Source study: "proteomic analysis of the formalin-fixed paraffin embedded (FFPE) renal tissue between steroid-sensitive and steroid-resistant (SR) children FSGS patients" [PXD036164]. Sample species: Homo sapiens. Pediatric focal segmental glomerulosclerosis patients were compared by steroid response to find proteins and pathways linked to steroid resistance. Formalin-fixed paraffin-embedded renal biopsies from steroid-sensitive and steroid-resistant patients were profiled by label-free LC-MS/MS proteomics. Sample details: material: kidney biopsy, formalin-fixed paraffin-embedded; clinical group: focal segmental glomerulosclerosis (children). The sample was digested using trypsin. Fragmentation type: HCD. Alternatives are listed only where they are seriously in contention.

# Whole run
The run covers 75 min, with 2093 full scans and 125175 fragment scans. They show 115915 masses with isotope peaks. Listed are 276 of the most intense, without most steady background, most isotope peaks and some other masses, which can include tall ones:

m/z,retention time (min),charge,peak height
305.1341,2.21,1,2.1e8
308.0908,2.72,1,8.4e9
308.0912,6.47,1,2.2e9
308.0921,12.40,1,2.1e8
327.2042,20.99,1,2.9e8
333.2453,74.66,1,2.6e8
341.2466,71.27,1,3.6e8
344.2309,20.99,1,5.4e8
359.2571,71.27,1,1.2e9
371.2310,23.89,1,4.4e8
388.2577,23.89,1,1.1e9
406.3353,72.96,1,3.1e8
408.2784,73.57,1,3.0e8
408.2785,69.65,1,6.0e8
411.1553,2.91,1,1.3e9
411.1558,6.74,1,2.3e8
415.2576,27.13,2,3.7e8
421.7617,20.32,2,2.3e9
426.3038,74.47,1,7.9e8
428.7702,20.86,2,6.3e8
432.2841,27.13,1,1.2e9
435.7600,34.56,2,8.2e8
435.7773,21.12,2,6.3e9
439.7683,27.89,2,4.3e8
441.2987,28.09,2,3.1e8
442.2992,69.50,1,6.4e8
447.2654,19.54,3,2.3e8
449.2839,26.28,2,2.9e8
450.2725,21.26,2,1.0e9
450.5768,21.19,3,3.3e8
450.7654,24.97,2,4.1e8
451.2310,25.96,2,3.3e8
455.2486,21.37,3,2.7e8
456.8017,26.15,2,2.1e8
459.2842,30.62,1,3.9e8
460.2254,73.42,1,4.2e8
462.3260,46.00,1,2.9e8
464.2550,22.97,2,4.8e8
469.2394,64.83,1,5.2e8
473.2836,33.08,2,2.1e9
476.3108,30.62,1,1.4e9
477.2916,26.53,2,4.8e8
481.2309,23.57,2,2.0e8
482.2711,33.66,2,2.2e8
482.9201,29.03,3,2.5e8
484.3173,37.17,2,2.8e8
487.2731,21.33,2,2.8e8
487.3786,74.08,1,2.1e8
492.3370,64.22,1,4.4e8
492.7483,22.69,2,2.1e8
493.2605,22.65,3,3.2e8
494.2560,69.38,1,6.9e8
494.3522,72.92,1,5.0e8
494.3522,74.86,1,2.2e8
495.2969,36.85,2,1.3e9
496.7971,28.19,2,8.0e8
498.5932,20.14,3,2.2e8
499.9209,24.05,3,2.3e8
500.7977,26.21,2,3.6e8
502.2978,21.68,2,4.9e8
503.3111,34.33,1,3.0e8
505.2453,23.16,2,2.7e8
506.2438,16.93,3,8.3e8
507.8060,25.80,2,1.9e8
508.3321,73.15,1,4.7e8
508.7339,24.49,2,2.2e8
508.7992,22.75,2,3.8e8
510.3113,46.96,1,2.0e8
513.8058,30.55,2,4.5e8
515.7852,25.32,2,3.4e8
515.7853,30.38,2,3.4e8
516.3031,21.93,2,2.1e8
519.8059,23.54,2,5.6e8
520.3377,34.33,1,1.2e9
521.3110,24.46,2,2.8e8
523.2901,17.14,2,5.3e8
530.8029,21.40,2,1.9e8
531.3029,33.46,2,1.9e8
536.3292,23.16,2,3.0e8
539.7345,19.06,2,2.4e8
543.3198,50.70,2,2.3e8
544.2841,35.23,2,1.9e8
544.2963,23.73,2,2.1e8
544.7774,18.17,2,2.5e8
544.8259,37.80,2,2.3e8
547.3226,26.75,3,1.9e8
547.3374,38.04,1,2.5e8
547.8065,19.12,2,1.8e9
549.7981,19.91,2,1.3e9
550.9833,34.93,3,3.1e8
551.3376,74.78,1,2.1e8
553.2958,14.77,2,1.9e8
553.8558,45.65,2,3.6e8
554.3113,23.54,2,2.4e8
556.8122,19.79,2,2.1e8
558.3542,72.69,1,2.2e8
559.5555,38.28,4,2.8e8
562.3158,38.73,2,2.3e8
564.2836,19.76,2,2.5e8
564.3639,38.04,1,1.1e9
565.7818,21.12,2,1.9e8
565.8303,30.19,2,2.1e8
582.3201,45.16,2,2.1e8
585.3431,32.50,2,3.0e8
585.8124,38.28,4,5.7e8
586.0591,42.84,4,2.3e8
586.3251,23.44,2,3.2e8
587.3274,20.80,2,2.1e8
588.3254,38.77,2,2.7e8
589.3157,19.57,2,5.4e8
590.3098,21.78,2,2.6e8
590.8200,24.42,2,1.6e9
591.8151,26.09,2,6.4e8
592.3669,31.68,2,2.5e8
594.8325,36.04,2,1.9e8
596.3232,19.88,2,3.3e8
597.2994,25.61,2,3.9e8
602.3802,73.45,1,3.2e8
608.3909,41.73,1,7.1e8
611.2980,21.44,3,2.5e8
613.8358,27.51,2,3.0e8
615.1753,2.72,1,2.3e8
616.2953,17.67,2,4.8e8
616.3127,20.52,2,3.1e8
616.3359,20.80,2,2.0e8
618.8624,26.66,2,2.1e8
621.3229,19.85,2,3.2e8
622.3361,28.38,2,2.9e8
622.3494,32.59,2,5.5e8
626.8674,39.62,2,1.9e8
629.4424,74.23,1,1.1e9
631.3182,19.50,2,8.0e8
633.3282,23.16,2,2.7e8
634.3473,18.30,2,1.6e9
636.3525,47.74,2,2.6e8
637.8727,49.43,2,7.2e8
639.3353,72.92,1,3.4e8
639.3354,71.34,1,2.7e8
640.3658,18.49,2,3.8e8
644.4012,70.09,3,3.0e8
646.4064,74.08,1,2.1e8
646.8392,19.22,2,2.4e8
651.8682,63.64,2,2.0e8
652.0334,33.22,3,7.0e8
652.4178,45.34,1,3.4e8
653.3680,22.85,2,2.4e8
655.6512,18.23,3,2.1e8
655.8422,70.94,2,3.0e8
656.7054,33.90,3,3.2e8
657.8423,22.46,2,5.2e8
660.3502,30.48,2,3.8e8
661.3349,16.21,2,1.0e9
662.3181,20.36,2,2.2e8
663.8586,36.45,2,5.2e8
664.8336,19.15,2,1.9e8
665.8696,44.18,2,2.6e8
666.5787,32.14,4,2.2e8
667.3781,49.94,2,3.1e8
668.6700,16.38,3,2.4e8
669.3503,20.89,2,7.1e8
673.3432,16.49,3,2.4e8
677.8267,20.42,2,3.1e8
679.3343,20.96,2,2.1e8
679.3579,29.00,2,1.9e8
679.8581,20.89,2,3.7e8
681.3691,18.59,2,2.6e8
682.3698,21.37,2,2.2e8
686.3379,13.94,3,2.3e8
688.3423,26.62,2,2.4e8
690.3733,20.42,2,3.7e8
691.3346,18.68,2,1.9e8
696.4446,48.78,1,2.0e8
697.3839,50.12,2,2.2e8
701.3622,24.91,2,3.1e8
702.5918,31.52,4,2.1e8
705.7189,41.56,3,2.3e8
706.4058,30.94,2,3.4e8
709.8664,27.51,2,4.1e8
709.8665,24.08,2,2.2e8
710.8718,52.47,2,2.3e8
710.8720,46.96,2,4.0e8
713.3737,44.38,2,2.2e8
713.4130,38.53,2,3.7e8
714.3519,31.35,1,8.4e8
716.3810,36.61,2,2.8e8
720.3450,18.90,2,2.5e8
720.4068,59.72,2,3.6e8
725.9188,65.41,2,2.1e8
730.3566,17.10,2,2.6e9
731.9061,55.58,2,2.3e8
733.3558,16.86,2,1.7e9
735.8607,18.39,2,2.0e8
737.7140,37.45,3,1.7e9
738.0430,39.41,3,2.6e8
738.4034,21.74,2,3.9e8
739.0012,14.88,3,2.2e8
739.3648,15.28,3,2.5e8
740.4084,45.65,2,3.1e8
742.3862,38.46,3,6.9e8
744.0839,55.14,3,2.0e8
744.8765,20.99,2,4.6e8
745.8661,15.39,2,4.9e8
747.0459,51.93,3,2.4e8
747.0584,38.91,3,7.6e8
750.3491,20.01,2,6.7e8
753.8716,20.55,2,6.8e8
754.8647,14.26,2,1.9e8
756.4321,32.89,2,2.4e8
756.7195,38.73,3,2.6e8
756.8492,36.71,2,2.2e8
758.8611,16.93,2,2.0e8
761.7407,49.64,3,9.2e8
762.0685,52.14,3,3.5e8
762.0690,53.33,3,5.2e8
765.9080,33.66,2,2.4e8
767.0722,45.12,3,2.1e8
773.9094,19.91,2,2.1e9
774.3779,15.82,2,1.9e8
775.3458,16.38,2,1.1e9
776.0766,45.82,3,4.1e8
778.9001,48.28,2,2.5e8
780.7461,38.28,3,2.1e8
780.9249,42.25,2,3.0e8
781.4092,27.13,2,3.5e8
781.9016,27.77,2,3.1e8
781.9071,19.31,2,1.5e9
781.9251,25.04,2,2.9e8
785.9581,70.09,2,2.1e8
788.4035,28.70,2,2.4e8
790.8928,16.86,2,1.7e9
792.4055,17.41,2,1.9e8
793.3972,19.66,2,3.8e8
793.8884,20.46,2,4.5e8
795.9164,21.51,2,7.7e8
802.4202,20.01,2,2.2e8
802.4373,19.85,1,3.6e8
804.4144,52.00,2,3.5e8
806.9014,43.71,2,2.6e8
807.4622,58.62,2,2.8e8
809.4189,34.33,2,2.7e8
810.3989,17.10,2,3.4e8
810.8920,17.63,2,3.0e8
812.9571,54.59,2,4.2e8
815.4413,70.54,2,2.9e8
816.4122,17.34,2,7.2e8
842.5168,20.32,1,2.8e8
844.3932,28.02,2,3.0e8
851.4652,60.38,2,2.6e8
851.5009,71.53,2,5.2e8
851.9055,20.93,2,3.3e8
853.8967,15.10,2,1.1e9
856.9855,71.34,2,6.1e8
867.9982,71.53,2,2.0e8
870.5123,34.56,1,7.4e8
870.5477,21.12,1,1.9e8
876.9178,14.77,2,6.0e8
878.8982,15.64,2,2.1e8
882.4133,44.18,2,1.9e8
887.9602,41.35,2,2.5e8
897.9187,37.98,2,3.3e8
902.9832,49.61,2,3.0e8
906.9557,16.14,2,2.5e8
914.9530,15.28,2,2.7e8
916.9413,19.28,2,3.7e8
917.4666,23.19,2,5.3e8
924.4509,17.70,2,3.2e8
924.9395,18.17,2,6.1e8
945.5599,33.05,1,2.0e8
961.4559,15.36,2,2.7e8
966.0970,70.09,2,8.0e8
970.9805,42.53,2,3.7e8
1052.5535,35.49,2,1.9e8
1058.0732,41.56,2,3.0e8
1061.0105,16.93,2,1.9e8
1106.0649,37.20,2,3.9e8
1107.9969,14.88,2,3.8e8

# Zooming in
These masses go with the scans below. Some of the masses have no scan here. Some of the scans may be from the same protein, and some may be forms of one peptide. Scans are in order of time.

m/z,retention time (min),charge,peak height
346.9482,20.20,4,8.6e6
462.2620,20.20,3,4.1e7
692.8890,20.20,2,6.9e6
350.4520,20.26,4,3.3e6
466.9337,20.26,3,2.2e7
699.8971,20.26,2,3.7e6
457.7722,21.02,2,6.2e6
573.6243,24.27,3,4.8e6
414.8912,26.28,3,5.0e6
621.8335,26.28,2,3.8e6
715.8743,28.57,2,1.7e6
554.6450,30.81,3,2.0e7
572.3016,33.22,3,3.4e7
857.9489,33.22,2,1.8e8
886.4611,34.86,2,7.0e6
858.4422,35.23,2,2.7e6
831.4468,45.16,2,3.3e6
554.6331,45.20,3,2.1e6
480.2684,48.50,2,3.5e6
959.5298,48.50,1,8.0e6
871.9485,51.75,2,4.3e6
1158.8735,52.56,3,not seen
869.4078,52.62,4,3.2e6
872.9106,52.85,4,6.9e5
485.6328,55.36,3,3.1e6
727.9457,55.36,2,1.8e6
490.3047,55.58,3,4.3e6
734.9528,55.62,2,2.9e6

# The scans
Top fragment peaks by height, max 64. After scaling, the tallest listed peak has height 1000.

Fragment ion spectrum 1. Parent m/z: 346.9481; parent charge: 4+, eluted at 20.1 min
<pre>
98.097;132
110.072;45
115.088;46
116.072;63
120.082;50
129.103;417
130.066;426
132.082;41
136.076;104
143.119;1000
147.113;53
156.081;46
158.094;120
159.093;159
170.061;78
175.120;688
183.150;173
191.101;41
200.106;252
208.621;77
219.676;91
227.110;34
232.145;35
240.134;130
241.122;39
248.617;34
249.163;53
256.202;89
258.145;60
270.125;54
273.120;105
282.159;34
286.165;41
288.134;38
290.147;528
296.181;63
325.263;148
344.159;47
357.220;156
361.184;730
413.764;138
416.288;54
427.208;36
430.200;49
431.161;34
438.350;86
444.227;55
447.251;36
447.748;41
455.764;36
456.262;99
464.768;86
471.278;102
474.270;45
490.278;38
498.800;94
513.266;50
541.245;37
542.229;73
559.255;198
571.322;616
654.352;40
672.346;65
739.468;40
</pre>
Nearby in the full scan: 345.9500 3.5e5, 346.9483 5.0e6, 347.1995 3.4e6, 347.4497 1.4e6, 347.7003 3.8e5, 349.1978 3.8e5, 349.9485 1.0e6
Candidates: {"KEWDLK[Methyl]PIADR": "90%"}
Protein: Delta-1-pyrroline-5-carboxylate dehydrogenase, mitochondrial (ALDH4A1, P30038)
Fragment assignments: y1 at 175.120 | y2 at 290.147 | y3 at 361.184 | y4 at 474.270 | y5 at 571.322 | y5^2 at 286.165 | y6^2 at 357.220 | y7^2 at 413.764 | y8^2 at 471.278 | b2 at 258.145 | b3 at 444.227 | b4 at 559.255 | b5 at 672.346 | y1-17 at 158.094 | y2-17 at 273.120 | y3-17 at 344.159 | y4-18 at 456.262 | b2-18 at 240.134 | b2-17 at 241.122 | b4-18 at 541.245 | b4-17 at 542.229 | b7-18^2 at 447.251 | b7-17^2 at 447.748 | LK[Methyl] internal at 256.202 | EWD internal at 431.161 | immonium W at 159.093

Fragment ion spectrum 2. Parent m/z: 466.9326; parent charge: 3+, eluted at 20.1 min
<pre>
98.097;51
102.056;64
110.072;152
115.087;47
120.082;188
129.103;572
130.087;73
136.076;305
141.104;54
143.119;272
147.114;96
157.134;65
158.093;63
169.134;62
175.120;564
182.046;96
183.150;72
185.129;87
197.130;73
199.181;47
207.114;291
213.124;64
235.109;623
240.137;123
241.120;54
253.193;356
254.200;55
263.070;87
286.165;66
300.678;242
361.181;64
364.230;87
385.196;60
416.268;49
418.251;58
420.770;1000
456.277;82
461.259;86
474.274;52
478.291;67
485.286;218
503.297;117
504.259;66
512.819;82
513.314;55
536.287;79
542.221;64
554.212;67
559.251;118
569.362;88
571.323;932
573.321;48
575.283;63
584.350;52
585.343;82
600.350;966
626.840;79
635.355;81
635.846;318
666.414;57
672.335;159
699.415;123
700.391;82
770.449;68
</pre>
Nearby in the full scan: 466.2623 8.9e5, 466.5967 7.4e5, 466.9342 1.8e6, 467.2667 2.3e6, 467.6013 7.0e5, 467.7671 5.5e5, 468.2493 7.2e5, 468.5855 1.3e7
Relative to scan 1, the neutral mass is about 14.01 Da heavier. Recurring here: that scan's b4, b5, y1, y3, y4, y5 and y5^2. Shifted by that mass, divided by the ion's charge: that scan's y6^2 to 364.230, y7^2 to 420.770, y8^2 to 478.291.
Candidates: {"KEWDLK[Dimethyl]PIADR": "90%"}
Protein: Delta-1-pyrroline-5-carboxylate dehydrogenase, mitochondrial (ALDH4A1, P30038)
Fragment assignments: y1 at 175.120 | y3 at 361.181 | y4 at 474.274 | y5 at 571.323 | y5^2 at 286.165 | y6^2 at 364.230 | y7^2 at 420.770 | y8^2 at 478.291 | y10^2 at 635.846 | b4 at 559.251 | b5 at 672.335 | y1-17 at 158.093 | y10-18^2 at 626.840 | b2-18 at 240.137 | b2-17 at 241.120 | b4-17 at 542.221 | prec-17^3 at 461.259 | immonium E at 102.056

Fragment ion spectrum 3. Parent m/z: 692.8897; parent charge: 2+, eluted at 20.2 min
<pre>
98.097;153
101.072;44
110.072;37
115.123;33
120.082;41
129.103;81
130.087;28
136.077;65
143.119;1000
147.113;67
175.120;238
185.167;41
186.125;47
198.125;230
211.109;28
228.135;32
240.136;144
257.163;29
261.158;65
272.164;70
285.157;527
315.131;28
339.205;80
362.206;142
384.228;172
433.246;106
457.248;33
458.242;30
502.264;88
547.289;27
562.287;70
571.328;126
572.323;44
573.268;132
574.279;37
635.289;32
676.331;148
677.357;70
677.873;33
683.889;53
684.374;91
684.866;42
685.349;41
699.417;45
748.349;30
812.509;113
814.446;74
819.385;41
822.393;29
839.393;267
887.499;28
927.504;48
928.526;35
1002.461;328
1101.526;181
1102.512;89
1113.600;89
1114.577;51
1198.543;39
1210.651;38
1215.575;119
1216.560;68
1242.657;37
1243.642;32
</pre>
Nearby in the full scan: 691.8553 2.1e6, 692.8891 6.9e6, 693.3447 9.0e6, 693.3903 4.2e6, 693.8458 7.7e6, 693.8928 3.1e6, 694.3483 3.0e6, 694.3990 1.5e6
Candidates: {"K[Methyl]EWDLKPIADR": "90%"}
Protein: Delta-1-pyrroline-5-carboxylate dehydrogenase, mitochondrial (ALDH4A1, P30038)
Fragment assignments: y1 at 175.120 | y5 at 571.328 | y6 at 699.417 | y7 at 812.509 | y9 at 1113.600 | y10 at 1242.657 | b2 at 272.164 | b3 at 458.242 | b4 at 573.268 | b6 at 814.446 | b10 at 1210.651 | y4-17 at 457.248 | a1 at 115.123 | prec-18^2 at 683.889 | prec-17^2 at 684.374

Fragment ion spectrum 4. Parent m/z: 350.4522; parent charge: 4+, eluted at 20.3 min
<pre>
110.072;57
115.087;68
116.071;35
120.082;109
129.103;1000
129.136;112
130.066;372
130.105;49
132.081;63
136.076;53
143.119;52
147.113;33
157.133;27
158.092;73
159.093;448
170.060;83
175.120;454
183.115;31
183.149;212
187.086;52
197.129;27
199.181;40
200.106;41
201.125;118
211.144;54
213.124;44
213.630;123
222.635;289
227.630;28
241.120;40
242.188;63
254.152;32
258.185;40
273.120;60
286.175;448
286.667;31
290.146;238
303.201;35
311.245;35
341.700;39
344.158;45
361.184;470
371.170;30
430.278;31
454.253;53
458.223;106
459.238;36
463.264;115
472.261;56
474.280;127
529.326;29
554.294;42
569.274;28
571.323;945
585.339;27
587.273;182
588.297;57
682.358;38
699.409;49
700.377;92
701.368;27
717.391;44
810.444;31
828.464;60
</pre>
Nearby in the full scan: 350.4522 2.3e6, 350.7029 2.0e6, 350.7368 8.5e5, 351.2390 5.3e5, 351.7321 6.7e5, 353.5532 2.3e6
Against scan 3, this peptide measures about 14.01 Da heavier. The peaks in common include scan 3's y1, y5 and y6. Shifted by that mass: that scan's b2 to 286.175, b3 to 472.261, b4 to 587.273, b6 to 828.464.
Candidates: {"K[Methyl]E[Methyl]WDLKPIADR": "65%", "KE[Methyl]WD[Methyl]LKPIADR": "10%", "K[Methyl]EWD[Methyl]LKPIADR": "5%"}
Protein: Delta-1-pyrroline-5-carboxylate dehydrogenase, mitochondrial (ALDH4A1, P30038)
Fragment assignments, assuming the first: y1 at 175.120 | y2 at 290.146 | y3 at 361.184 | y5 at 571.323 | y6 at 699.409 | b2 at 286.175 | b3 at 472.261 | b4 at 587.273 | b5 at 700.377 | b6 at 828.464 | b7^2 at 463.264 | y1-17 at 158.092 | y2-17 at 273.120 | y3-17 at 344.158 | y5-17 at 554.294 | y6-17^2 at 341.700 | b3-18 at 454.253 | b3-18^2 at 227.630 | b4-18 at 569.274 | b5-18 at 682.358 | b6-18 at 810.444 | a2 at 258.185 | PI-28 internal at 183.149 | PI internal at 211.144 | LK internal at 242.188 | immonium W at 159.093

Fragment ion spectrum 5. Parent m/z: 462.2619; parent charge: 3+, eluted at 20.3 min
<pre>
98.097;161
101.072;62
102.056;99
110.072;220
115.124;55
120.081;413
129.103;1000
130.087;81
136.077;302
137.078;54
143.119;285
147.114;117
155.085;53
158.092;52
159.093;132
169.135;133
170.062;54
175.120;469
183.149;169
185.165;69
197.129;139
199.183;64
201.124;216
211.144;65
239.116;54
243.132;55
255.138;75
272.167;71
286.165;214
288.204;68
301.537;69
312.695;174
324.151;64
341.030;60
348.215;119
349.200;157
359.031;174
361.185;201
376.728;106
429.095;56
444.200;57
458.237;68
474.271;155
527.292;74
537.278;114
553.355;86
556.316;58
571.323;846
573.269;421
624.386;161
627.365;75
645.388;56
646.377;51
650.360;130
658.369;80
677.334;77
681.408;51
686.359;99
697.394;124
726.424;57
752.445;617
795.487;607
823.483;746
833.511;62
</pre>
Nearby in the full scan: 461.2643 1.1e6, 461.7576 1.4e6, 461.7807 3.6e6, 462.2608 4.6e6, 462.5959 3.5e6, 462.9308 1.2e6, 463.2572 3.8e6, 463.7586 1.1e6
Candidates: {"KE[Methyl]WDLKPIADR": "45%", "K[Methyl]EWDLKPIADR": "40%"}
Protein: Delta-1-pyrroline-5-carboxylate dehydrogenase, mitochondrial (ALDH4A1, P30038)
Fragment assignments, assuming the first: y1 at 175.120 | y3 at 361.185 | y4 at 474.271 | y5 at 571.323 | y5^2 at 286.165 | b4 at 573.269 | b5 at 686.359 | y1-17 at 158.092 | y6-18 at 681.408 | b2-17 at 255.138 | immonium W at 159.093

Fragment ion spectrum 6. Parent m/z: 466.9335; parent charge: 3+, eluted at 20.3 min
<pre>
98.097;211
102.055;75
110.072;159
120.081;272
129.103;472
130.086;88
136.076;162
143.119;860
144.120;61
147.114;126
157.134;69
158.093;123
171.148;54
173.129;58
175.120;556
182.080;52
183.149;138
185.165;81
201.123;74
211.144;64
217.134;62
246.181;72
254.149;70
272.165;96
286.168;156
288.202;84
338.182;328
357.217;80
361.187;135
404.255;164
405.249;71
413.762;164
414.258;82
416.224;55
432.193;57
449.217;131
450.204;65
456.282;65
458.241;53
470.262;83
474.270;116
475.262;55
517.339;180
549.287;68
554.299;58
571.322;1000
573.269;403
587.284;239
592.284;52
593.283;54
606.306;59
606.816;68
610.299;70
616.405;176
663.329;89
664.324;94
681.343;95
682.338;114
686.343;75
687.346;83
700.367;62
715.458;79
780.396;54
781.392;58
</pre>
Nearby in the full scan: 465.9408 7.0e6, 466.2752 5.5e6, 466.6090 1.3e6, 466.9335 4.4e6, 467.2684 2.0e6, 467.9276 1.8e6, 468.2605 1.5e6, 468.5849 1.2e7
Relative to scan 3, this peptide measures about 14.01 Da heavier. Shared peaks include scan 3's b2, b3, b4, y1 and y5.
Candidates: {"K[Methyl]EWDLK[Methyl]PIADR": "65%", "KE[Methyl]WDLK[Methyl]PIADR": "20%"}
Protein: Delta-1-pyrroline-5-carboxylate dehydrogenase, mitochondrial (ALDH4A1, P30038)
Fragment assignments, assuming the first: y1 at 175.120 | y3 at 361.187 | y4 at 474.270 | y5 at 571.322 | y5^2 at 286.168 | y6^2 at 357.217 | y7^2 at 413.762 | b2 at 272.165 | b3 at 458.241 | b4 at 573.269 | y1-17 at 158.093 | y5-17 at 554.299 | y7-17^2 at 405.249 | b2-18 at 254.149 | immonium E at 102.055

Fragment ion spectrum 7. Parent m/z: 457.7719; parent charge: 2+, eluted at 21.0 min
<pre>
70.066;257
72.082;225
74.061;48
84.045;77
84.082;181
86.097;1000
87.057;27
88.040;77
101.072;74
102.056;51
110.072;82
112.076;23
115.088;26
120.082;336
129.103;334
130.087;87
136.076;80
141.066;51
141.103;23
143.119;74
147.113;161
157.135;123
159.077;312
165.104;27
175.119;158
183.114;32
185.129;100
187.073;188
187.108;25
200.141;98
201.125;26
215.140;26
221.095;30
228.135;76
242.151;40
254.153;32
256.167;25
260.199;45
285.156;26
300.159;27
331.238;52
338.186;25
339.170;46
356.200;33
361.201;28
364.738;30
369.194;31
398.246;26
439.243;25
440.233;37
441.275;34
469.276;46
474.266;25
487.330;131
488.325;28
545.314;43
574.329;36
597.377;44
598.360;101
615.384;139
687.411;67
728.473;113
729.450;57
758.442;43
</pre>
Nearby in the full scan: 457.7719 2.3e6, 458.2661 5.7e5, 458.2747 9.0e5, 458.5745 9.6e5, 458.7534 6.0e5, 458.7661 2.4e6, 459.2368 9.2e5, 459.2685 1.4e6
Candidates: {"DALQK[Formyl]ALK": "90%"}
Protein: Delta-1-pyrroline-5-carboxylate dehydrogenase, mitochondrial (ALDH4A1, P30038)
Fragment assignments: y1 at 147.113 | y2 at 260.199 | y3 at 331.238 | y4 at 487.330 | y5 at 615.384 | y6 at 728.473 | y6^2 at 364.738 | b2 at 187.073 | b3 at 300.159 | y1-18 at 129.103 | y1-17 at 130.087 | y5-17 at 598.360 | a1 at 88.040 | a2 at 159.077 | AL-28 internal at 157.135 | AL internal at 185.129 | K[Formyl]A-28 internal at 200.141 | K[Formyl]A internal at 228.135 | LQ internal at 242.151 | QK[Formyl] internal at 285.156 | LQK[Formyl] internal at 398.246 | immonium Q-17 at 84.045 | immonium K-17 at 84.082 | immonium L/I at 86.097 | immonium Q at 101.072

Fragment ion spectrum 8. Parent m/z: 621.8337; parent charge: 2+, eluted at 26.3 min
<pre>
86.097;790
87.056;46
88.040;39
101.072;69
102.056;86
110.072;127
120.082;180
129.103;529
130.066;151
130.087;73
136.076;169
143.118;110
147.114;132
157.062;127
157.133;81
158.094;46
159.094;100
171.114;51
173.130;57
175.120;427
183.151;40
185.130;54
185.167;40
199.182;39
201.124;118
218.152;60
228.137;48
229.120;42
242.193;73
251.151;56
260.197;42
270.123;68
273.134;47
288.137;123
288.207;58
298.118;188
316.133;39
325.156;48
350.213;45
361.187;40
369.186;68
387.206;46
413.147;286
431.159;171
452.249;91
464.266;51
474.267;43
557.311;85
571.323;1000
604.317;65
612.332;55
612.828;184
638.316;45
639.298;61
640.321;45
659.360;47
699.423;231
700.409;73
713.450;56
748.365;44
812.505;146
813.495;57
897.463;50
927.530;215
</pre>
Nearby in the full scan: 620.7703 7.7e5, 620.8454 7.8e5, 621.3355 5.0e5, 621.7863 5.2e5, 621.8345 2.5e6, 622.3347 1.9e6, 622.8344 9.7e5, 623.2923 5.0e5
Relative to scan 1, this peptide measures about 142.11 Da lighter. The peaks in common include scan 1's y1, y3, y4 and y5.
Candidates: {"EWDLKPIADR": "99%"}
Protein: Delta-1-pyrroline-5-carboxylate dehydrogenase, mitochondrial (ALDH4A1, P30038)
Fragment assignments: y1 at 175.120 | y3 at 361.187 | y4 at 474.267 | y5 at 571.323 | y6 at 699.423 | y6^2 at 350.213 | y7 at 812.505 | y8 at 927.530 | y8^2 at 464.266 | y9^2 at 557.311 | b2 at 316.133 | b3 at 431.159 | y1-17 at 158.094 | b2-18 at 298.118 | b3-18 at 413.147 | a1 at 102.056 | a2 at 288.137 | prec-18^2 at 612.828 | IA-28 internal at 157.133 | IA internal at 185.130 | DL-28 internal at 201.124 | DL internal at 229.120 | immonium L/I at 86.097 | immonium D at 88.040 | immonium W at 159.094

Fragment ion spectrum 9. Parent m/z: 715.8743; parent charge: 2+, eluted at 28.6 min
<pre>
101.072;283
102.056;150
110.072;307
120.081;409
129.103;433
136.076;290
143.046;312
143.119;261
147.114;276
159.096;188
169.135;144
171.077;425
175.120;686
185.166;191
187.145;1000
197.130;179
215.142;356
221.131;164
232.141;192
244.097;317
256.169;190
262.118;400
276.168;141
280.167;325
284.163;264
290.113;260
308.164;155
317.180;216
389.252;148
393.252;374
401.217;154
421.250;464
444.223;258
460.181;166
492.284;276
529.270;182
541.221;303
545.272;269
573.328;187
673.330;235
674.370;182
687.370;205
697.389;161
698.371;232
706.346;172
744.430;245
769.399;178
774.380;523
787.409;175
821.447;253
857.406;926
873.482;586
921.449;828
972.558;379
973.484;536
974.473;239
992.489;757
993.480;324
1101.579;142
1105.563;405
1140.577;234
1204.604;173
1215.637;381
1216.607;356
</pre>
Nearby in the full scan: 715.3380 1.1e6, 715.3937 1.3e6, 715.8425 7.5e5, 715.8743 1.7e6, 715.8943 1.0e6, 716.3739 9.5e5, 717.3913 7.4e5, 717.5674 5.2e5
Candidates: {"EPVLAFTQGSPER": "99%"}
Protein: Delta-1-pyrroline-5-carboxylate dehydrogenase, mitochondrial (ALDH4A1, P30038)
Fragment assignments: y1 at 175.120 | y3 at 401.217 | y5 at 545.272 | y6 at 673.330 | y7 at 774.380 | y8 at 921.449 | y9 at 992.489 | y10 at 1105.563 | y9-18 at 974.473 | b3-18 at 308.164 | b4-18 at 421.250 | b5-18 at 492.284 | a1 at 102.056 | immonium Q at 101.072 | immonium F at 120.081

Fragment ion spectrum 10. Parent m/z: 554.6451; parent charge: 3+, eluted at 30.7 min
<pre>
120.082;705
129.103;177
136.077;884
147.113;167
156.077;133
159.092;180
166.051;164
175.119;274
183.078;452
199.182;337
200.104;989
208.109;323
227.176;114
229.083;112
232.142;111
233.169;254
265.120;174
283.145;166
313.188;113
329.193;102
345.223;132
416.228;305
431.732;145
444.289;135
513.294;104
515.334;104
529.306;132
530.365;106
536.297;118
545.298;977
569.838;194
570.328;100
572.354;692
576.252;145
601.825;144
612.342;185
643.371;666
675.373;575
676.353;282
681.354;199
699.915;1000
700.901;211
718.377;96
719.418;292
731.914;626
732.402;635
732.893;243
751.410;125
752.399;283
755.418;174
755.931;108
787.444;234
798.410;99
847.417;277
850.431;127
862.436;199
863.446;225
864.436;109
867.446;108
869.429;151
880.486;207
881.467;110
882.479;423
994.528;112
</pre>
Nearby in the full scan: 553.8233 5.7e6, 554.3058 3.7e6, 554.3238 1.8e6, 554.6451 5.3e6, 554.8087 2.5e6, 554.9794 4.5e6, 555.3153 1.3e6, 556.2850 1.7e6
Candidates: {"AQIFLK[Dimethyl]AADM[Oxidation]LSGPR": "85%"}
Protein: Delta-1-pyrroline-5-carboxylate dehydrogenase, mitochondrial (ALDH4A1, P30038)
Fragment assignments: y1 at 175.119 | y3 at 329.193 | y4 at 416.228 | y5 at 529.306 | y6 at 676.353 | y10^2 at 545.298 | y11^2 at 601.825 | y12^2 at 675.373 | y13^2 at 731.914 | b2 at 200.104 | b3 at 313.188 | y8-64 at 798.410 | y10-64^2 at 513.294 | y11-64^2 at 569.838 | y12-64^2 at 643.371 | y13-64^2 at 699.915 | b2-17 at 183.078 | immonium F at 120.082

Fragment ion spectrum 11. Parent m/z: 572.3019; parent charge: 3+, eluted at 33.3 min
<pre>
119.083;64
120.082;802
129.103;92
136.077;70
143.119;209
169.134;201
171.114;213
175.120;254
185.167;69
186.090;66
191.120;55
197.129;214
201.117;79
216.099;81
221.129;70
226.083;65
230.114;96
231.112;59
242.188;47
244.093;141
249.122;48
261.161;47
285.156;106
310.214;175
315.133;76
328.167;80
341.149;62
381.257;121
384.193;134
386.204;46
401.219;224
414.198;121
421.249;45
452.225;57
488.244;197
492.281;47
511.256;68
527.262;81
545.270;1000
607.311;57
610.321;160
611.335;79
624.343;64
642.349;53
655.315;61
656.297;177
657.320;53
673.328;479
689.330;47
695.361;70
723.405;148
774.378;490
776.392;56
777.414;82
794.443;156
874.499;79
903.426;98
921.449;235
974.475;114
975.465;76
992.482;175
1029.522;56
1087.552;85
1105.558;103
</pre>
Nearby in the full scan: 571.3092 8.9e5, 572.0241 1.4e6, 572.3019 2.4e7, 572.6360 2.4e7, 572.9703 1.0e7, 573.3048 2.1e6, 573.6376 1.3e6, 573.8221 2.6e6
Compared with scan 9, this peptide measures about 284.15 Da heavier. Shared peaks include scan 9's y1, y3, y5, y6, y7, y8, y9 and y10.
Candidates: {"VANEPVLAFTQGSPER": "99%"}
Protein: Delta-1-pyrroline-5-carboxylate dehydrogenase, mitochondrial (ALDH4A1, P30038)
Fragment assignments: y1 at 175.120 | y3 at 401.219 | y4 at 488.244 | y5 at 545.270 | y6 at 673.328 | y7 at 774.378 | y8 at 921.449 | y9 at 992.482 | y10 at 1105.558 | b2 at 171.114 | b3 at 285.156 | b4 at 414.198 | b5 at 511.256 | b6 at 610.321 | b7 at 723.405 | b8 at 794.443 | y3-17 at 384.193 | y5-18 at 527.262 | y6-18 at 655.315 | y6-17 at 656.297 | y6-18^2 at 328.167 | y8-18 at 903.426 | y8-18^2 at 452.225 | y9-18 at 974.475 | y9-17 at 975.465 | y10-18 at 1087.552 | y12-18^2 at 642.349 | b8-17 at 777.414 | a2 at 143.119 | a4 at 386.204 | PV-28 internal at 169.134 | AN internal at 186.090 | PV internal at 197.129 | NE-28 internal at 216.099 | FT-28 internal at 221.129 | NE-18 internal at 226.083 | TQ internal at 230.114 | FT-18 internal at 231.112 | NE internal at 244.093 | FT internal at 249.122 | PVL internal at 310.214 | ANE internal at 315.133 | NEP internal at 341.149 | immonium F at 120.082

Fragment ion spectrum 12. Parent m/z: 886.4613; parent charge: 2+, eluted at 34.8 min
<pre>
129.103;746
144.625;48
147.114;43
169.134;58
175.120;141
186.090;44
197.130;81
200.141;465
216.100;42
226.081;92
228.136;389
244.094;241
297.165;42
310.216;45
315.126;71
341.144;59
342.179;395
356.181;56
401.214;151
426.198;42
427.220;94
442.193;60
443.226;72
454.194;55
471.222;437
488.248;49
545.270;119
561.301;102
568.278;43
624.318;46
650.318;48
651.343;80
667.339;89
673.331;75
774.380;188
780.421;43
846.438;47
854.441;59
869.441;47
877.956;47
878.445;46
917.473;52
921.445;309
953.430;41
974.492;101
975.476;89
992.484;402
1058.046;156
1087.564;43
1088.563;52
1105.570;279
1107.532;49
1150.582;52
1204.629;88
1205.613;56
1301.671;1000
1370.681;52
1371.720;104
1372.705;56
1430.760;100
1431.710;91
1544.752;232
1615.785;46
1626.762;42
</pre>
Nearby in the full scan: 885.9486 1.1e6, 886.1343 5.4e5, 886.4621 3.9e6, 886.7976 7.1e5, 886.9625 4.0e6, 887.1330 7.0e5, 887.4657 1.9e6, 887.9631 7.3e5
Against scan 11, this peptide measures about 57.02 Da heavier. Recurring here: that scan's y3, y4, y5, y6, y7, y8, y9 and y10. Shifted by that mass: that scan's b2 to 228.136, b3 to 342.179, b4 to 471.222, b5 to 568.278, b6 to 667.339.
Candidates: {"[Carbamidomethyl]-VANEPVLAFTQGSPER": "75%"}
Protein: Delta-1-pyrroline-5-carboxylate dehydrogenase, mitochondrial (ALDH4A1, P30038), if the peptide is right
Fragment assignments: y1 at 175.120 | y3 at 401.214 | y4 at 488.248 | y5 at 545.270 | y6 at 673.331 | y7 at 774.380 | y8 at 921.445 | y9 at 992.484 | y10 at 1105.570 | y11 at 1204.629 | y12 at 1301.671 | y12^2 at 651.343 | y14 at 1544.752 | y15 at 1615.785 | b2 at 228.136 | b3 at 342.179 | b4 at 471.222 | b5 at 568.278 | b6 at 667.339 | b7 at 780.421 | y10-18 at 1087.564 | b4-17 at 454.194 | b6-17 at 650.318 | a1 at 129.103 | a2 at 200.141 | a4 at 443.226 | prec-17^2 at 877.956 | PV-28 internal at 169.134 | PV internal at 197.130 | NE-28 internal at 216.100 | NE-18 internal at 226.081 | NE internal at 244.094 | PVL internal at 310.216 | NEP internal at 341.144 | y10-18+i at 1088.563

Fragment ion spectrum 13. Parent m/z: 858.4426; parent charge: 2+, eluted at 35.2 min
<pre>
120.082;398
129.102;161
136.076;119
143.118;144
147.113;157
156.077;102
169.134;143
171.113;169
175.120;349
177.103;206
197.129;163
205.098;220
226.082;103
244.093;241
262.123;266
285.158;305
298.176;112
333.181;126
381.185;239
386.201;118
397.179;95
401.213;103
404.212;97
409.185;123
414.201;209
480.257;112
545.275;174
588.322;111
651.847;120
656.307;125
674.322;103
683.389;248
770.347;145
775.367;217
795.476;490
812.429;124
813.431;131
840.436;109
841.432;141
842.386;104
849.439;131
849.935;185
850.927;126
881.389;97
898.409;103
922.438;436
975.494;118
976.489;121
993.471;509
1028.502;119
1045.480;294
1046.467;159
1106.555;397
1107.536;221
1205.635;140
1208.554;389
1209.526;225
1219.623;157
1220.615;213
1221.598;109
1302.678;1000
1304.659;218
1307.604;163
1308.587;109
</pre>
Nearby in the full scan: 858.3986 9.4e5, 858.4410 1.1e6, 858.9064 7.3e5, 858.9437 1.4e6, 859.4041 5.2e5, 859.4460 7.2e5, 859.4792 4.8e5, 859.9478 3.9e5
Relative to scan 11, this peptide measures about 0.99 Da heavier. The peaks in common include scan 11's b2, b3, b4, y1, y3 and y5. Moved by the same mass: scan 11's y6 to 674.322, y7 to 775.367, y8 to 922.438, y9 to 993.471, y10 to 1106.555.
Candidates: {"VANEPVLAFTQ[Deamidated]GSPER": "99%"}
Protein: Delta-1-pyrroline-5-carboxylate dehydrogenase, mitochondrial (ALDH4A1, P30038)
Fragment assignments: y1 at 175.120 | y3 at 401.213 | y5 at 545.275 | y6 at 674.322 | y7 at 775.367 | y8 at 922.438 | y9 at 993.471 | y10 at 1106.555 | y11 at 1205.635 | y12 at 1302.678 | y12^2 at 651.847 | b2 at 171.113 | b3 at 285.158 | b4 at 414.201 | y6-18 at 656.307 | b4-17 at 397.179 | a2 at 143.118 | prec-18^2 at 849.439 | prec-17^2 at 849.935 | PV-28 internal at 169.134 | PV internal at 197.129 | NE internal at 244.093 | immonium F at 120.082

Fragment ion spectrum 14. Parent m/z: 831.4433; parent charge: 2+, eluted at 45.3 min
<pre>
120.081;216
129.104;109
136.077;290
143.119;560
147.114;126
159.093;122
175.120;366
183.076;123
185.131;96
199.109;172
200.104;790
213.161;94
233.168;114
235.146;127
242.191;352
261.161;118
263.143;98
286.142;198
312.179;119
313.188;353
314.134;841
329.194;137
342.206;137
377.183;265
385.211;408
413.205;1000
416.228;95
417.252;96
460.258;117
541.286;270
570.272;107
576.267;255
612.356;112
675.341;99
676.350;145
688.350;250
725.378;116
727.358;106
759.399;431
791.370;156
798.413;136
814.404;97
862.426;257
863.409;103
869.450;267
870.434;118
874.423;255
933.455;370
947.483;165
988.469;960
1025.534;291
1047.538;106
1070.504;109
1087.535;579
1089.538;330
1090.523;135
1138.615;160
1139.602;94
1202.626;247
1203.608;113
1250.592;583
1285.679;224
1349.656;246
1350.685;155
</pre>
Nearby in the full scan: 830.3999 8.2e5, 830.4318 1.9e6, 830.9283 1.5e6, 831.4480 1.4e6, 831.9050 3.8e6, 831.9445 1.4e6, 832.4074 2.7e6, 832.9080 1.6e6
Same neutral mass as scan 10, at another charge, but 15 min later. A modification may sit on another residue here, which would move the fragments between the two sites. Shared peaks include scan 10's b2, b3, y1, y3, y4 and y6.
Candidates: {"AQIFLK[Formyl]AADM[Oxidation]LSGPR": "90%"}
Protein: Delta-1-pyrroline-5-carboxylate dehydrogenase, mitochondrial (ALDH4A1, P30038)
Fragment assignments: y1 at 175.120 | y3 at 329.194 | y4 at 416.228 | y6 at 676.350 | y7 at 791.370 | y9 at 933.455 | y10 at 1089.538 | y11 at 1202.626 | b2 at 200.104 | b3 at 313.188 | b4 at 460.258 | y8-64 at 798.413 | y9-64 at 869.450 | b2-17 at 183.076 | FLK[Formyl] internal at 417.252 | immonium F at 120.081

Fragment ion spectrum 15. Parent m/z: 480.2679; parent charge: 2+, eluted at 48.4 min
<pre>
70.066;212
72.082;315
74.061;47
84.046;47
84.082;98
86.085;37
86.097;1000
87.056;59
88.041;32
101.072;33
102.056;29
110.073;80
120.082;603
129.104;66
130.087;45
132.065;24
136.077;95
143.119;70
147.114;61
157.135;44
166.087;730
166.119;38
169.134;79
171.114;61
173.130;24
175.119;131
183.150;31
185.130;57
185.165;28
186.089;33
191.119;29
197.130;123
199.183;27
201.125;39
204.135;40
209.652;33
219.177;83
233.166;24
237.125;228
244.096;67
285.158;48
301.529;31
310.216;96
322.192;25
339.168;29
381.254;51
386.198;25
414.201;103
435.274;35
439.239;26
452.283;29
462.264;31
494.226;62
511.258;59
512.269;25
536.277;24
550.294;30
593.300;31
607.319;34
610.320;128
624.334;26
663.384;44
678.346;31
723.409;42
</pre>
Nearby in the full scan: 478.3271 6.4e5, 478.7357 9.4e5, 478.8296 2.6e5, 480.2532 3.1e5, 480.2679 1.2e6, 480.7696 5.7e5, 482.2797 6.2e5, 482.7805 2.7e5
Compared with scan 11, the neutral mass is about 755.36 Da lighter. Recurring here: that scan's b2, b3, b4, b5, b6 and b7. Shifted by that mass: scan 11's y8 to 166.087 (y1 here), y9 to 237.125 (y2 here).
Candidates: {"VANEPVLAF": "99%"}
Protein: Delta-1-pyrroline-5-carboxylate dehydrogenase, mitochondrial (ALDH4A1, P30038)
Fragment assignments: y1 at 166.087 | y2 at 237.125 | b2 at 171.114 | b3 at 285.158 | b4 at 414.201 | b5 at 511.258 | b6 at 610.320 | b7 at 723.409 | b5-17 at 494.226 | b6-17 at 593.300 | a2 at 143.119 | LA-28 internal at 157.135 | PV-28 internal at 169.134 | LA internal at 185.130 | AN internal at 186.089 | PV internal at 197.130 | NE internal at 244.096 | PVL internal at 310.216 | PVLA internal at 381.254 | immonium P at 70.066 | immonium V at 72.082 | immonium E-18 at 84.046 | immonium L/I at 86.097 | immonium N at 87.056 | immonium E at 102.056 | immonium F at 120.082

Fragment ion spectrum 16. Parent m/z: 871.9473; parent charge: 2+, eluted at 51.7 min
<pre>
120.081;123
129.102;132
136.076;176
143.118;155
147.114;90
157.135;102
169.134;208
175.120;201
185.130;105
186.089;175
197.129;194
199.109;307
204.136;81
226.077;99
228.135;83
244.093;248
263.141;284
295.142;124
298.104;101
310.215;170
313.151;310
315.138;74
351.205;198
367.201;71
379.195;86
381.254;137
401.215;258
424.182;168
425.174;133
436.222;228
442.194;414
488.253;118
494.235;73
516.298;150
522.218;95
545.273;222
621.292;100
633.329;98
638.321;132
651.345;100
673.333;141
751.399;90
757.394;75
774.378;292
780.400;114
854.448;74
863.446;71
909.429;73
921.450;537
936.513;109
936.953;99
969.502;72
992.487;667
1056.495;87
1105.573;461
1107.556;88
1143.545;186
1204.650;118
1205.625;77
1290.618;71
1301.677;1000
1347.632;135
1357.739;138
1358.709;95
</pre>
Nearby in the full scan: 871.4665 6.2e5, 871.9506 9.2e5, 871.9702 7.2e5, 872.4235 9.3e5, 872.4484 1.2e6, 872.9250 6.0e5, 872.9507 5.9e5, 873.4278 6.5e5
Compared with scan 11, this peptide measures about 28.00 Da heavier. The peaks in common include scan 11's y3, y4, y5, y6, y7, y8, y9 and y10. Moved by the same mass: that scan's b2 to 199.109, b3 to 313.151, b4 to 442.194, b6 to 638.321, b7 to 751.399.
Candidates: {"[Formyl]-VANEPVLAFTQGSPER": "55%"}
Protein: Delta-1-pyrroline-5-carboxylate dehydrogenase, mitochondrial (ALDH4A1, P30038), if the peptide is right
Fragment assignments: y1 at 175.120 | y3 at 401.215 | y4 at 488.253 | y5 at 545.273 | y6 at 673.333 | y7 at 774.378 | y8 at 921.450 | y9 at 992.487 | y10 at 1105.573 | y11 at 1204.650 | y12 at 1301.677 | y12^2 at 651.345 | b2 at 199.109 | b3 at 313.151 | b4 at 442.194 | b6 at 638.321 | b7 at 751.399 | b9 at 969.502 | b3-18 at 295.142 | b4-18 at 424.182 | b4-17 at 425.174 | b5-17 at 522.218 | b6-17 at 621.292 | prec-17^2 at 863.446 | LA-28 internal at 157.135 | PV-28 internal at 169.134 | LA internal at 185.130 | AN internal at 186.089 | PV internal at 197.129 | NE internal at 244.093 | PVL internal at 310.215 | PVLA internal at 381.254 | immonium F at 120.081

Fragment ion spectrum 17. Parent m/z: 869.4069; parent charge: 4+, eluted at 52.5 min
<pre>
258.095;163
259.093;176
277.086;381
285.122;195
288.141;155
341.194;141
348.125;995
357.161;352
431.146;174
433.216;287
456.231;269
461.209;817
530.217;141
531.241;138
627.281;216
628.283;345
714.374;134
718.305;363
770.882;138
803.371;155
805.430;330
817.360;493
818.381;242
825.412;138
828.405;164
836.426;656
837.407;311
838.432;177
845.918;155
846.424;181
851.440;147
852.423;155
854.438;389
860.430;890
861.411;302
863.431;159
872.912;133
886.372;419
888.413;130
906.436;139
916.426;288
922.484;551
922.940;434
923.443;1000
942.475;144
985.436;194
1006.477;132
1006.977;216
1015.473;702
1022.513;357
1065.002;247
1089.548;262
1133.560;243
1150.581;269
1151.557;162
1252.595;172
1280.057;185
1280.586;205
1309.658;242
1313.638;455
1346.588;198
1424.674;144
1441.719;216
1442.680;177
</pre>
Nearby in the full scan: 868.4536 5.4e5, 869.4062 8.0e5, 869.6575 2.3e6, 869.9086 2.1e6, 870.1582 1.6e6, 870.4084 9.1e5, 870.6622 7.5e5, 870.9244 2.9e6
Candidates: {"M[Oxidation]EAIPC[Carbamidomethyl]VVGDEEVWTSDVQYQVSPFNHGHK": "99%"}
Protein: Delta-1-pyrroline-5-carboxylate dehydrogenase, mitochondrial (ALDH4A1, P30038)
Fragment assignments: y3 at 341.194 | y7 at 836.426 | y8 at 923.443 | y9 at 1022.513 | y10 at 1150.581 | y11 at 1313.638 | y12 at 1441.719 | y13^2 at 770.882 | y14^2 at 828.405 | y17^2 at 1015.473 | y18^2 at 1065.002 | y22^2 at 1280.057 | b2 at 277.086 | b3 at 348.125 | b4 at 461.209 | b7 at 817.360 | b8 at 916.426 | y5-17^2 at 288.141 | y8-17 at 906.436 | y10-17 at 1133.560 | y12-17 at 1424.674 | y17-18^2 at 1006.477 | y17-17^2 at 1006.977 | EE internal at 259.093 | PC[Carbamidomethyl]V internal at 357.161 | PC[Carbamidomethyl]VV internal at 456.231

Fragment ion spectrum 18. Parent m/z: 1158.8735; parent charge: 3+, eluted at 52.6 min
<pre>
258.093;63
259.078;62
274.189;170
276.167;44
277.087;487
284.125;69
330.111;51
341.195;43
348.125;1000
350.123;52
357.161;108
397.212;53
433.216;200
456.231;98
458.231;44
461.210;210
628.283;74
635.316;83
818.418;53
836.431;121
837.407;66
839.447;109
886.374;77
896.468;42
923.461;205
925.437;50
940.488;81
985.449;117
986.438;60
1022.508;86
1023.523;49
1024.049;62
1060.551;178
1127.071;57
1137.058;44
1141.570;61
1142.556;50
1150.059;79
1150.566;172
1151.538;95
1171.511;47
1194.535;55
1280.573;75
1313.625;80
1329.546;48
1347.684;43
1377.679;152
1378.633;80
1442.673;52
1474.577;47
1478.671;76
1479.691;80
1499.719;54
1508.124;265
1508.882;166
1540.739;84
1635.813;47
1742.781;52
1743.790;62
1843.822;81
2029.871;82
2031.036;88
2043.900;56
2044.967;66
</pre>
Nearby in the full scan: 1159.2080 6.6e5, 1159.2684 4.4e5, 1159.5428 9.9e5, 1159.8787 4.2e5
Same neutral mass as scan 17, at another charge and at about the same time. Shared peaks include that scan's b3, b4, y3, y7, y8, y9, y10 and y11.
Candidates: {"M[Oxidation]EAIPC[Carbamidomethyl]VVGDEEVWTSDVQYQVSPFNHGHK": "90%"}
Protein: Delta-1-pyrroline-5-carboxylate dehydrogenase, mitochondrial (ALDH4A1, P30038)
Fragment assignments: y3 at 341.195 | y7 at 836.431 | y8 at 923.461 | y9 at 1022.508 | y10 at 1150.566 | y11 at 1313.625 | y13 at 1540.739 | b2 at 277.087 | b3 at 348.125 | b4 at 461.210 | b2-18 at 259.078 | b3-64 at 284.125 | b3-18 at 330.111 | b4-64 at 397.212 | a4 at 433.216 | PC[Carbamidomethyl]V internal at 357.161 | PC[Carbamidomethyl]VV internal at 456.231 | PC[Carbamidomethyl]VVGD internal at 628.283

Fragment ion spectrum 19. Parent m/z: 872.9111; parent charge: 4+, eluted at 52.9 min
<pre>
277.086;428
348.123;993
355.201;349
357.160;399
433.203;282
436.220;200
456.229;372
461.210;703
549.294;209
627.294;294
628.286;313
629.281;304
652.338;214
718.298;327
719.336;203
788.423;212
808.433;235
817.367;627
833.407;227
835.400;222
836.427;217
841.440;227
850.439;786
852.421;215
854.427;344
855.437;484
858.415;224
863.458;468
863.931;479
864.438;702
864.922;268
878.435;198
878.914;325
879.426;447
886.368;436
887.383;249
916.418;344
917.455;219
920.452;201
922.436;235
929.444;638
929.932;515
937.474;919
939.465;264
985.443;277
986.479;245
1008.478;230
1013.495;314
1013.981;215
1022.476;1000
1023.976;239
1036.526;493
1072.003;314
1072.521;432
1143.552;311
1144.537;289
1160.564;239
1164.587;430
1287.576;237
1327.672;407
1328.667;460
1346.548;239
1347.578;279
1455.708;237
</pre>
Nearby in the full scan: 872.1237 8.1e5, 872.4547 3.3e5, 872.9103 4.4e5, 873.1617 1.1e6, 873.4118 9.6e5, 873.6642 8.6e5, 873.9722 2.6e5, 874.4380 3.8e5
Candidates: no confident match

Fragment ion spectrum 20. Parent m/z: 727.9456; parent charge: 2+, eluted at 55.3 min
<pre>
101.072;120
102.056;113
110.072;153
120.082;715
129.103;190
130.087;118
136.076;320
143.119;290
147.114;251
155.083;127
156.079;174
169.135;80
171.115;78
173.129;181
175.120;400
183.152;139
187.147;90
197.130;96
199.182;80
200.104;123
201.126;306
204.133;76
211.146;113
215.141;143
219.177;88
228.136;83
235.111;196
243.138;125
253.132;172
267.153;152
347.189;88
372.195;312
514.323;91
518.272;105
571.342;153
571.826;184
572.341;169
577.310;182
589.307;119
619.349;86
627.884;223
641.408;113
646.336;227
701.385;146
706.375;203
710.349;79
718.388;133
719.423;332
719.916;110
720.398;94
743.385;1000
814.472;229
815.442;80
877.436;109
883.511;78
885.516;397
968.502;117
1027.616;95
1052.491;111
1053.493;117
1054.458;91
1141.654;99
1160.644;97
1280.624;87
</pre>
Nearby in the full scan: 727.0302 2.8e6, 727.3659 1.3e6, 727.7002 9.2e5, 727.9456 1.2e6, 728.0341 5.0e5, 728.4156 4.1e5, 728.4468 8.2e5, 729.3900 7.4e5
Candidates: {"SLLNK[Methyl]AIEAALAAR": "90%"}
Protein: Delta-1-pyrroline-5-carboxylate dehydrogenase, mitochondrial (ALDH4A1, P30038)
Fragment assignments: y1 at 175.120 | y6 at 572.341 | y7 at 701.385 | y8 at 814.472 | y9 at 885.516 | y10 at 1027.616 | y10^2 at 514.323 | y11 at 1141.654 | y11^2 at 571.342 | y12^2 at 627.884 | b2 at 201.126 | b6 at 641.408 | b8 at 883.511 | a2 at 173.129 | prec-17^2 at 719.423 | immonium E at 102.056

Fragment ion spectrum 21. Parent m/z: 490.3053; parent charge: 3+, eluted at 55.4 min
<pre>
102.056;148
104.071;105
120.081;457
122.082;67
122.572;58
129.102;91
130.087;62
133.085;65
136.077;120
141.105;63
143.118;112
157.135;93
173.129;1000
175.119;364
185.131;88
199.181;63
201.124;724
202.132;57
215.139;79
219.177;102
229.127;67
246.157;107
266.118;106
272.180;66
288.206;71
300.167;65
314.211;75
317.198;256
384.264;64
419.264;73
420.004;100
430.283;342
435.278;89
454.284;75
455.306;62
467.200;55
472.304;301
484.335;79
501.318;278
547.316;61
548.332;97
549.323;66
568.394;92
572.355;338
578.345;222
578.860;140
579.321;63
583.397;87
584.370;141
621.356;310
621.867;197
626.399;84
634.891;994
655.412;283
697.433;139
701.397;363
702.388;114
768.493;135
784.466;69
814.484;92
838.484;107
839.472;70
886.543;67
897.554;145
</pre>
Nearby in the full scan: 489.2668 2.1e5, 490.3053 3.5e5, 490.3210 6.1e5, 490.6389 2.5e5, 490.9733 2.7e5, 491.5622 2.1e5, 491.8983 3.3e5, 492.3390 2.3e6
Against scan 20, the neutral mass is about 14.02 Da heavier. The peaks in common include that scan's b2, y1, y6, y7 and y8. Shifted by that mass, divided by the ion's charge: that scan's b6 to 655.412, y11^2 to 578.345, y12^2 to 634.891.
Candidates: {"SLLNK[Dimethyl]AIEAALAAR": "85%"}
Protein: Delta-1-pyrroline-5-carboxylate dehydrogenase, mitochondrial (ALDH4A1, P30038)
Fragment assignments: y1 at 175.119 | y2 at 246.157 | y3 at 317.198 | y4 at 430.283 | y5 at 501.318 | y6 at 572.355 | y7 at 701.397 | y8 at 814.484 | y11^2 at 578.345 | y12^2 at 634.891 | b2 at 201.124 | b3 at 314.211 | b5 at 584.370 | b6 at 655.412 | b7 at 768.493 | b8 at 897.554 | y2-17 at 229.127 | y3-17 at 300.167 | a2 at 173.129 | AI-28 internal at 157.135 | AI internal at 185.131 | LNK[Dimethyl] internal at 384.264 | immonium E at 102.056

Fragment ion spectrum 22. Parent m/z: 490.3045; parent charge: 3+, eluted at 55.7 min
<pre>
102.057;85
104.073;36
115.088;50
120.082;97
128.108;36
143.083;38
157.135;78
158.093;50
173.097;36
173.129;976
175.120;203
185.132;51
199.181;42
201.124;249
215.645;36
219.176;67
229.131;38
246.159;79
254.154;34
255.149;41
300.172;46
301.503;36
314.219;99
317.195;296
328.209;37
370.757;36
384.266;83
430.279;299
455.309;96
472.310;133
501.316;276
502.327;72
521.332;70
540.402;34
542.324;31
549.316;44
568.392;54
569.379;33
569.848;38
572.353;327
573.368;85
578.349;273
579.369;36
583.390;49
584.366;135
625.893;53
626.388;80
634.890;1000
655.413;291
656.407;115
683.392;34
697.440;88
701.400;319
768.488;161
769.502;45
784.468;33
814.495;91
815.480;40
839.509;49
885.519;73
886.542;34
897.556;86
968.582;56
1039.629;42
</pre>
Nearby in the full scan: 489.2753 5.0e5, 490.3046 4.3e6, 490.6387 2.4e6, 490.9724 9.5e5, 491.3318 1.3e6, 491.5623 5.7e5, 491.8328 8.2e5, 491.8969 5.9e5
Same precursor as scan 21 and at about the same time. The peaks in common include that scan's y2, y3, y4, y5, y6, y7, y11^2 and y12^2.
Candidates: {"SLLNK[Dimethyl]AIEAALAAR": "90%"}
Protein: Delta-1-pyrroline-5-carboxylate dehydrogenase, mitochondrial (ALDH4A1, P30038)
Fragment assignments: y1 at 175.120 | y2 at 246.159 | y3 at 317.195 | y4 at 430.279 | y4^2 at 215.645 | y5 at 501.316 | y6 at 572.353 | y7 at 701.400 | y9 at 885.519 | y10^2 at 521.332 | y11^2 at 578.349 | y12^2 at 634.890 | b2 at 201.124 | b6 at 655.413 | b6^2 at 328.209 | b7 at 768.488 | b8 at 897.556 | b9 at 968.582 | b10 at 1039.629 | y1-17 at 158.093 | y2-17 at 229.131 | y3-17 at 300.172 | y7-18 at 683.392 | y12-18^2 at 625.893 | a2 at 173.129 | AA-28 internal at 115.088 | AA internal at 143.083 | immonium E at 102.057 | y12-18^2+i at 626.388

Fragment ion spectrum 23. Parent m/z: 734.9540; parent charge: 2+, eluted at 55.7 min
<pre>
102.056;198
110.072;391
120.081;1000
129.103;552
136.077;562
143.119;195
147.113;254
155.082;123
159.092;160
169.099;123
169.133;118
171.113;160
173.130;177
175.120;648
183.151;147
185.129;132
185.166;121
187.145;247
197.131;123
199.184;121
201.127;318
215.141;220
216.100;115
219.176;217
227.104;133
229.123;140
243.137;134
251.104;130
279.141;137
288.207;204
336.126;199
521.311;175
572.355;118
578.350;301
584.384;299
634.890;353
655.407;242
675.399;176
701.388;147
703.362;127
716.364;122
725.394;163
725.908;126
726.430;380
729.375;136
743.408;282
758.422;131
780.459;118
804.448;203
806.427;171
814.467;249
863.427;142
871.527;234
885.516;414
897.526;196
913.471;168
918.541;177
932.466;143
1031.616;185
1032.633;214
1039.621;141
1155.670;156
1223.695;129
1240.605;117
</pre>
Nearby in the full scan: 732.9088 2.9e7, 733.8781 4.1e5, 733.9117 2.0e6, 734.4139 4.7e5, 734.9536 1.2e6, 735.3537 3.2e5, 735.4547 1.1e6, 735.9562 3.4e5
Same neutral mass as scan 21, in a different charge state and at about the same time. The peaks in common include scan 21's b5, b6, y1, y6, y7, y8, y11^2 and y12^2.
Candidates: {"SLLNK[Dimethyl]AIEAALAAR": "85%"}
Protein: Delta-1-pyrroline-5-carboxylate dehydrogenase, mitochondrial (ALDH4A1, P30038)
Fragment assignments: y1 at 175.120 | y6 at 572.355 | y7 at 701.388 | y8 at 814.467 | y9 at 885.516 | y11 at 1155.670 | y11^2 at 578.350 | y12^2 at 634.890 | b2 at 201.127 | b5 at 584.384 | b6 at 655.407 | b8 at 897.526 | b10 at 1039.621 | a2 at 173.130 | prec-17^2 at 726.430 | immonium E at 102.056

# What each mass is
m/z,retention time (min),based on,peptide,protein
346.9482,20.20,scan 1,KEWDLK[Methyl]PIADR,ALDH4A1
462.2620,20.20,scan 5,KE[Methyl]WDLKPIADR (site uncertain),ALDH4A1
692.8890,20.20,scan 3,K[Methyl]EWDLKPIADR,ALDH4A1
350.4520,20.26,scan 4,K[Methyl]E[Methyl]WDLKPIADR (site uncertain),ALDH4A1
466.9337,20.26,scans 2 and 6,KEWDLK[Dimethyl]PIADR,ALDH4A1
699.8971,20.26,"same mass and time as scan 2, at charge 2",KEWDLK[Dimethyl]PIADR,ALDH4A1
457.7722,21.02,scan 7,DALQK[Formyl]ALK,ALDH4A1
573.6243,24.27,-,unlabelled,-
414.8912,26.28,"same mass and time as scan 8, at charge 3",EWDLKPIADR,ALDH4A1
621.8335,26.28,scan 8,EWDLKPIADR,ALDH4A1
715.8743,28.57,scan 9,EPVLAFTQGSPER,ALDH4A1
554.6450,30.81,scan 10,AQIFLK[Dimethyl]AADM[Oxidation]LSGPR,ALDH4A1
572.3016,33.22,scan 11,VANEPVLAFTQGSPER,ALDH4A1
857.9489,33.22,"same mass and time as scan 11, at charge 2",VANEPVLAFTQGSPER,ALDH4A1
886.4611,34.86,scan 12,[Carbamidomethyl]-VANEPVLAFTQGSPER (uncertain),"ALDH4A1, if the peptide is right"
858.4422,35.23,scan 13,VANEPVLAFTQ[Deamidated]GSPER,ALDH4A1
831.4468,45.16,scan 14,AQIFLK[Formyl]AADM[Oxidation]LSGPR,ALDH4A1
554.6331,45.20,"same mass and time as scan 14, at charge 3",AQIFLK[Formyl]AADM[Oxidation]LSGPR,ALDH4A1
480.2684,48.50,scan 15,VANEPVLAF,ALDH4A1
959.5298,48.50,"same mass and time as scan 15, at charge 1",VANEPVLAF,ALDH4A1
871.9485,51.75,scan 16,[Formyl]-VANEPVLAFTQGSPER (uncertain),"ALDH4A1, if the peptide is right"
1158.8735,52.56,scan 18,M[Oxidation]EAIPC[Carbamidomethyl]VVGDEEVWTSDVQYQVSPFNHGHK,ALDH4A1
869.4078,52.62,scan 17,M[Oxidation]EAIPC[Carbamidomethyl]VVGDEEVWTSDVQYQVSPFNHGHK,ALDH4A1
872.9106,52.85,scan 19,unlabelled,-
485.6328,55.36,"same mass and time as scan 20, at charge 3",SLLNK[Methyl]AIEAALAAR,ALDH4A1
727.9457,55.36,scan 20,SLLNK[Methyl]AIEAALAAR,ALDH4A1
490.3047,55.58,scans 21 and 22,SLLNK[Dimethyl]AIEAALAAR,ALDH4A1
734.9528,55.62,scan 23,SLLNK[Dimethyl]AIEAALAAR,ALDH4A1

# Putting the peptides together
- Scans 1, 2, 3, 4, 5, 6, 7, 8, 9, 10, 11, 13, 14, 15, 17, 18, 20, 21, 22 and 23: 9 peptides of Delta-1-pyrroline-5-carboxylate dehydrogenase, mitochondrial (ALDH4A1, P30038). These scans cover residues 32-55, 61-90 and 100-139 of its 563 residues. Scans 12 and 16 may belong here too.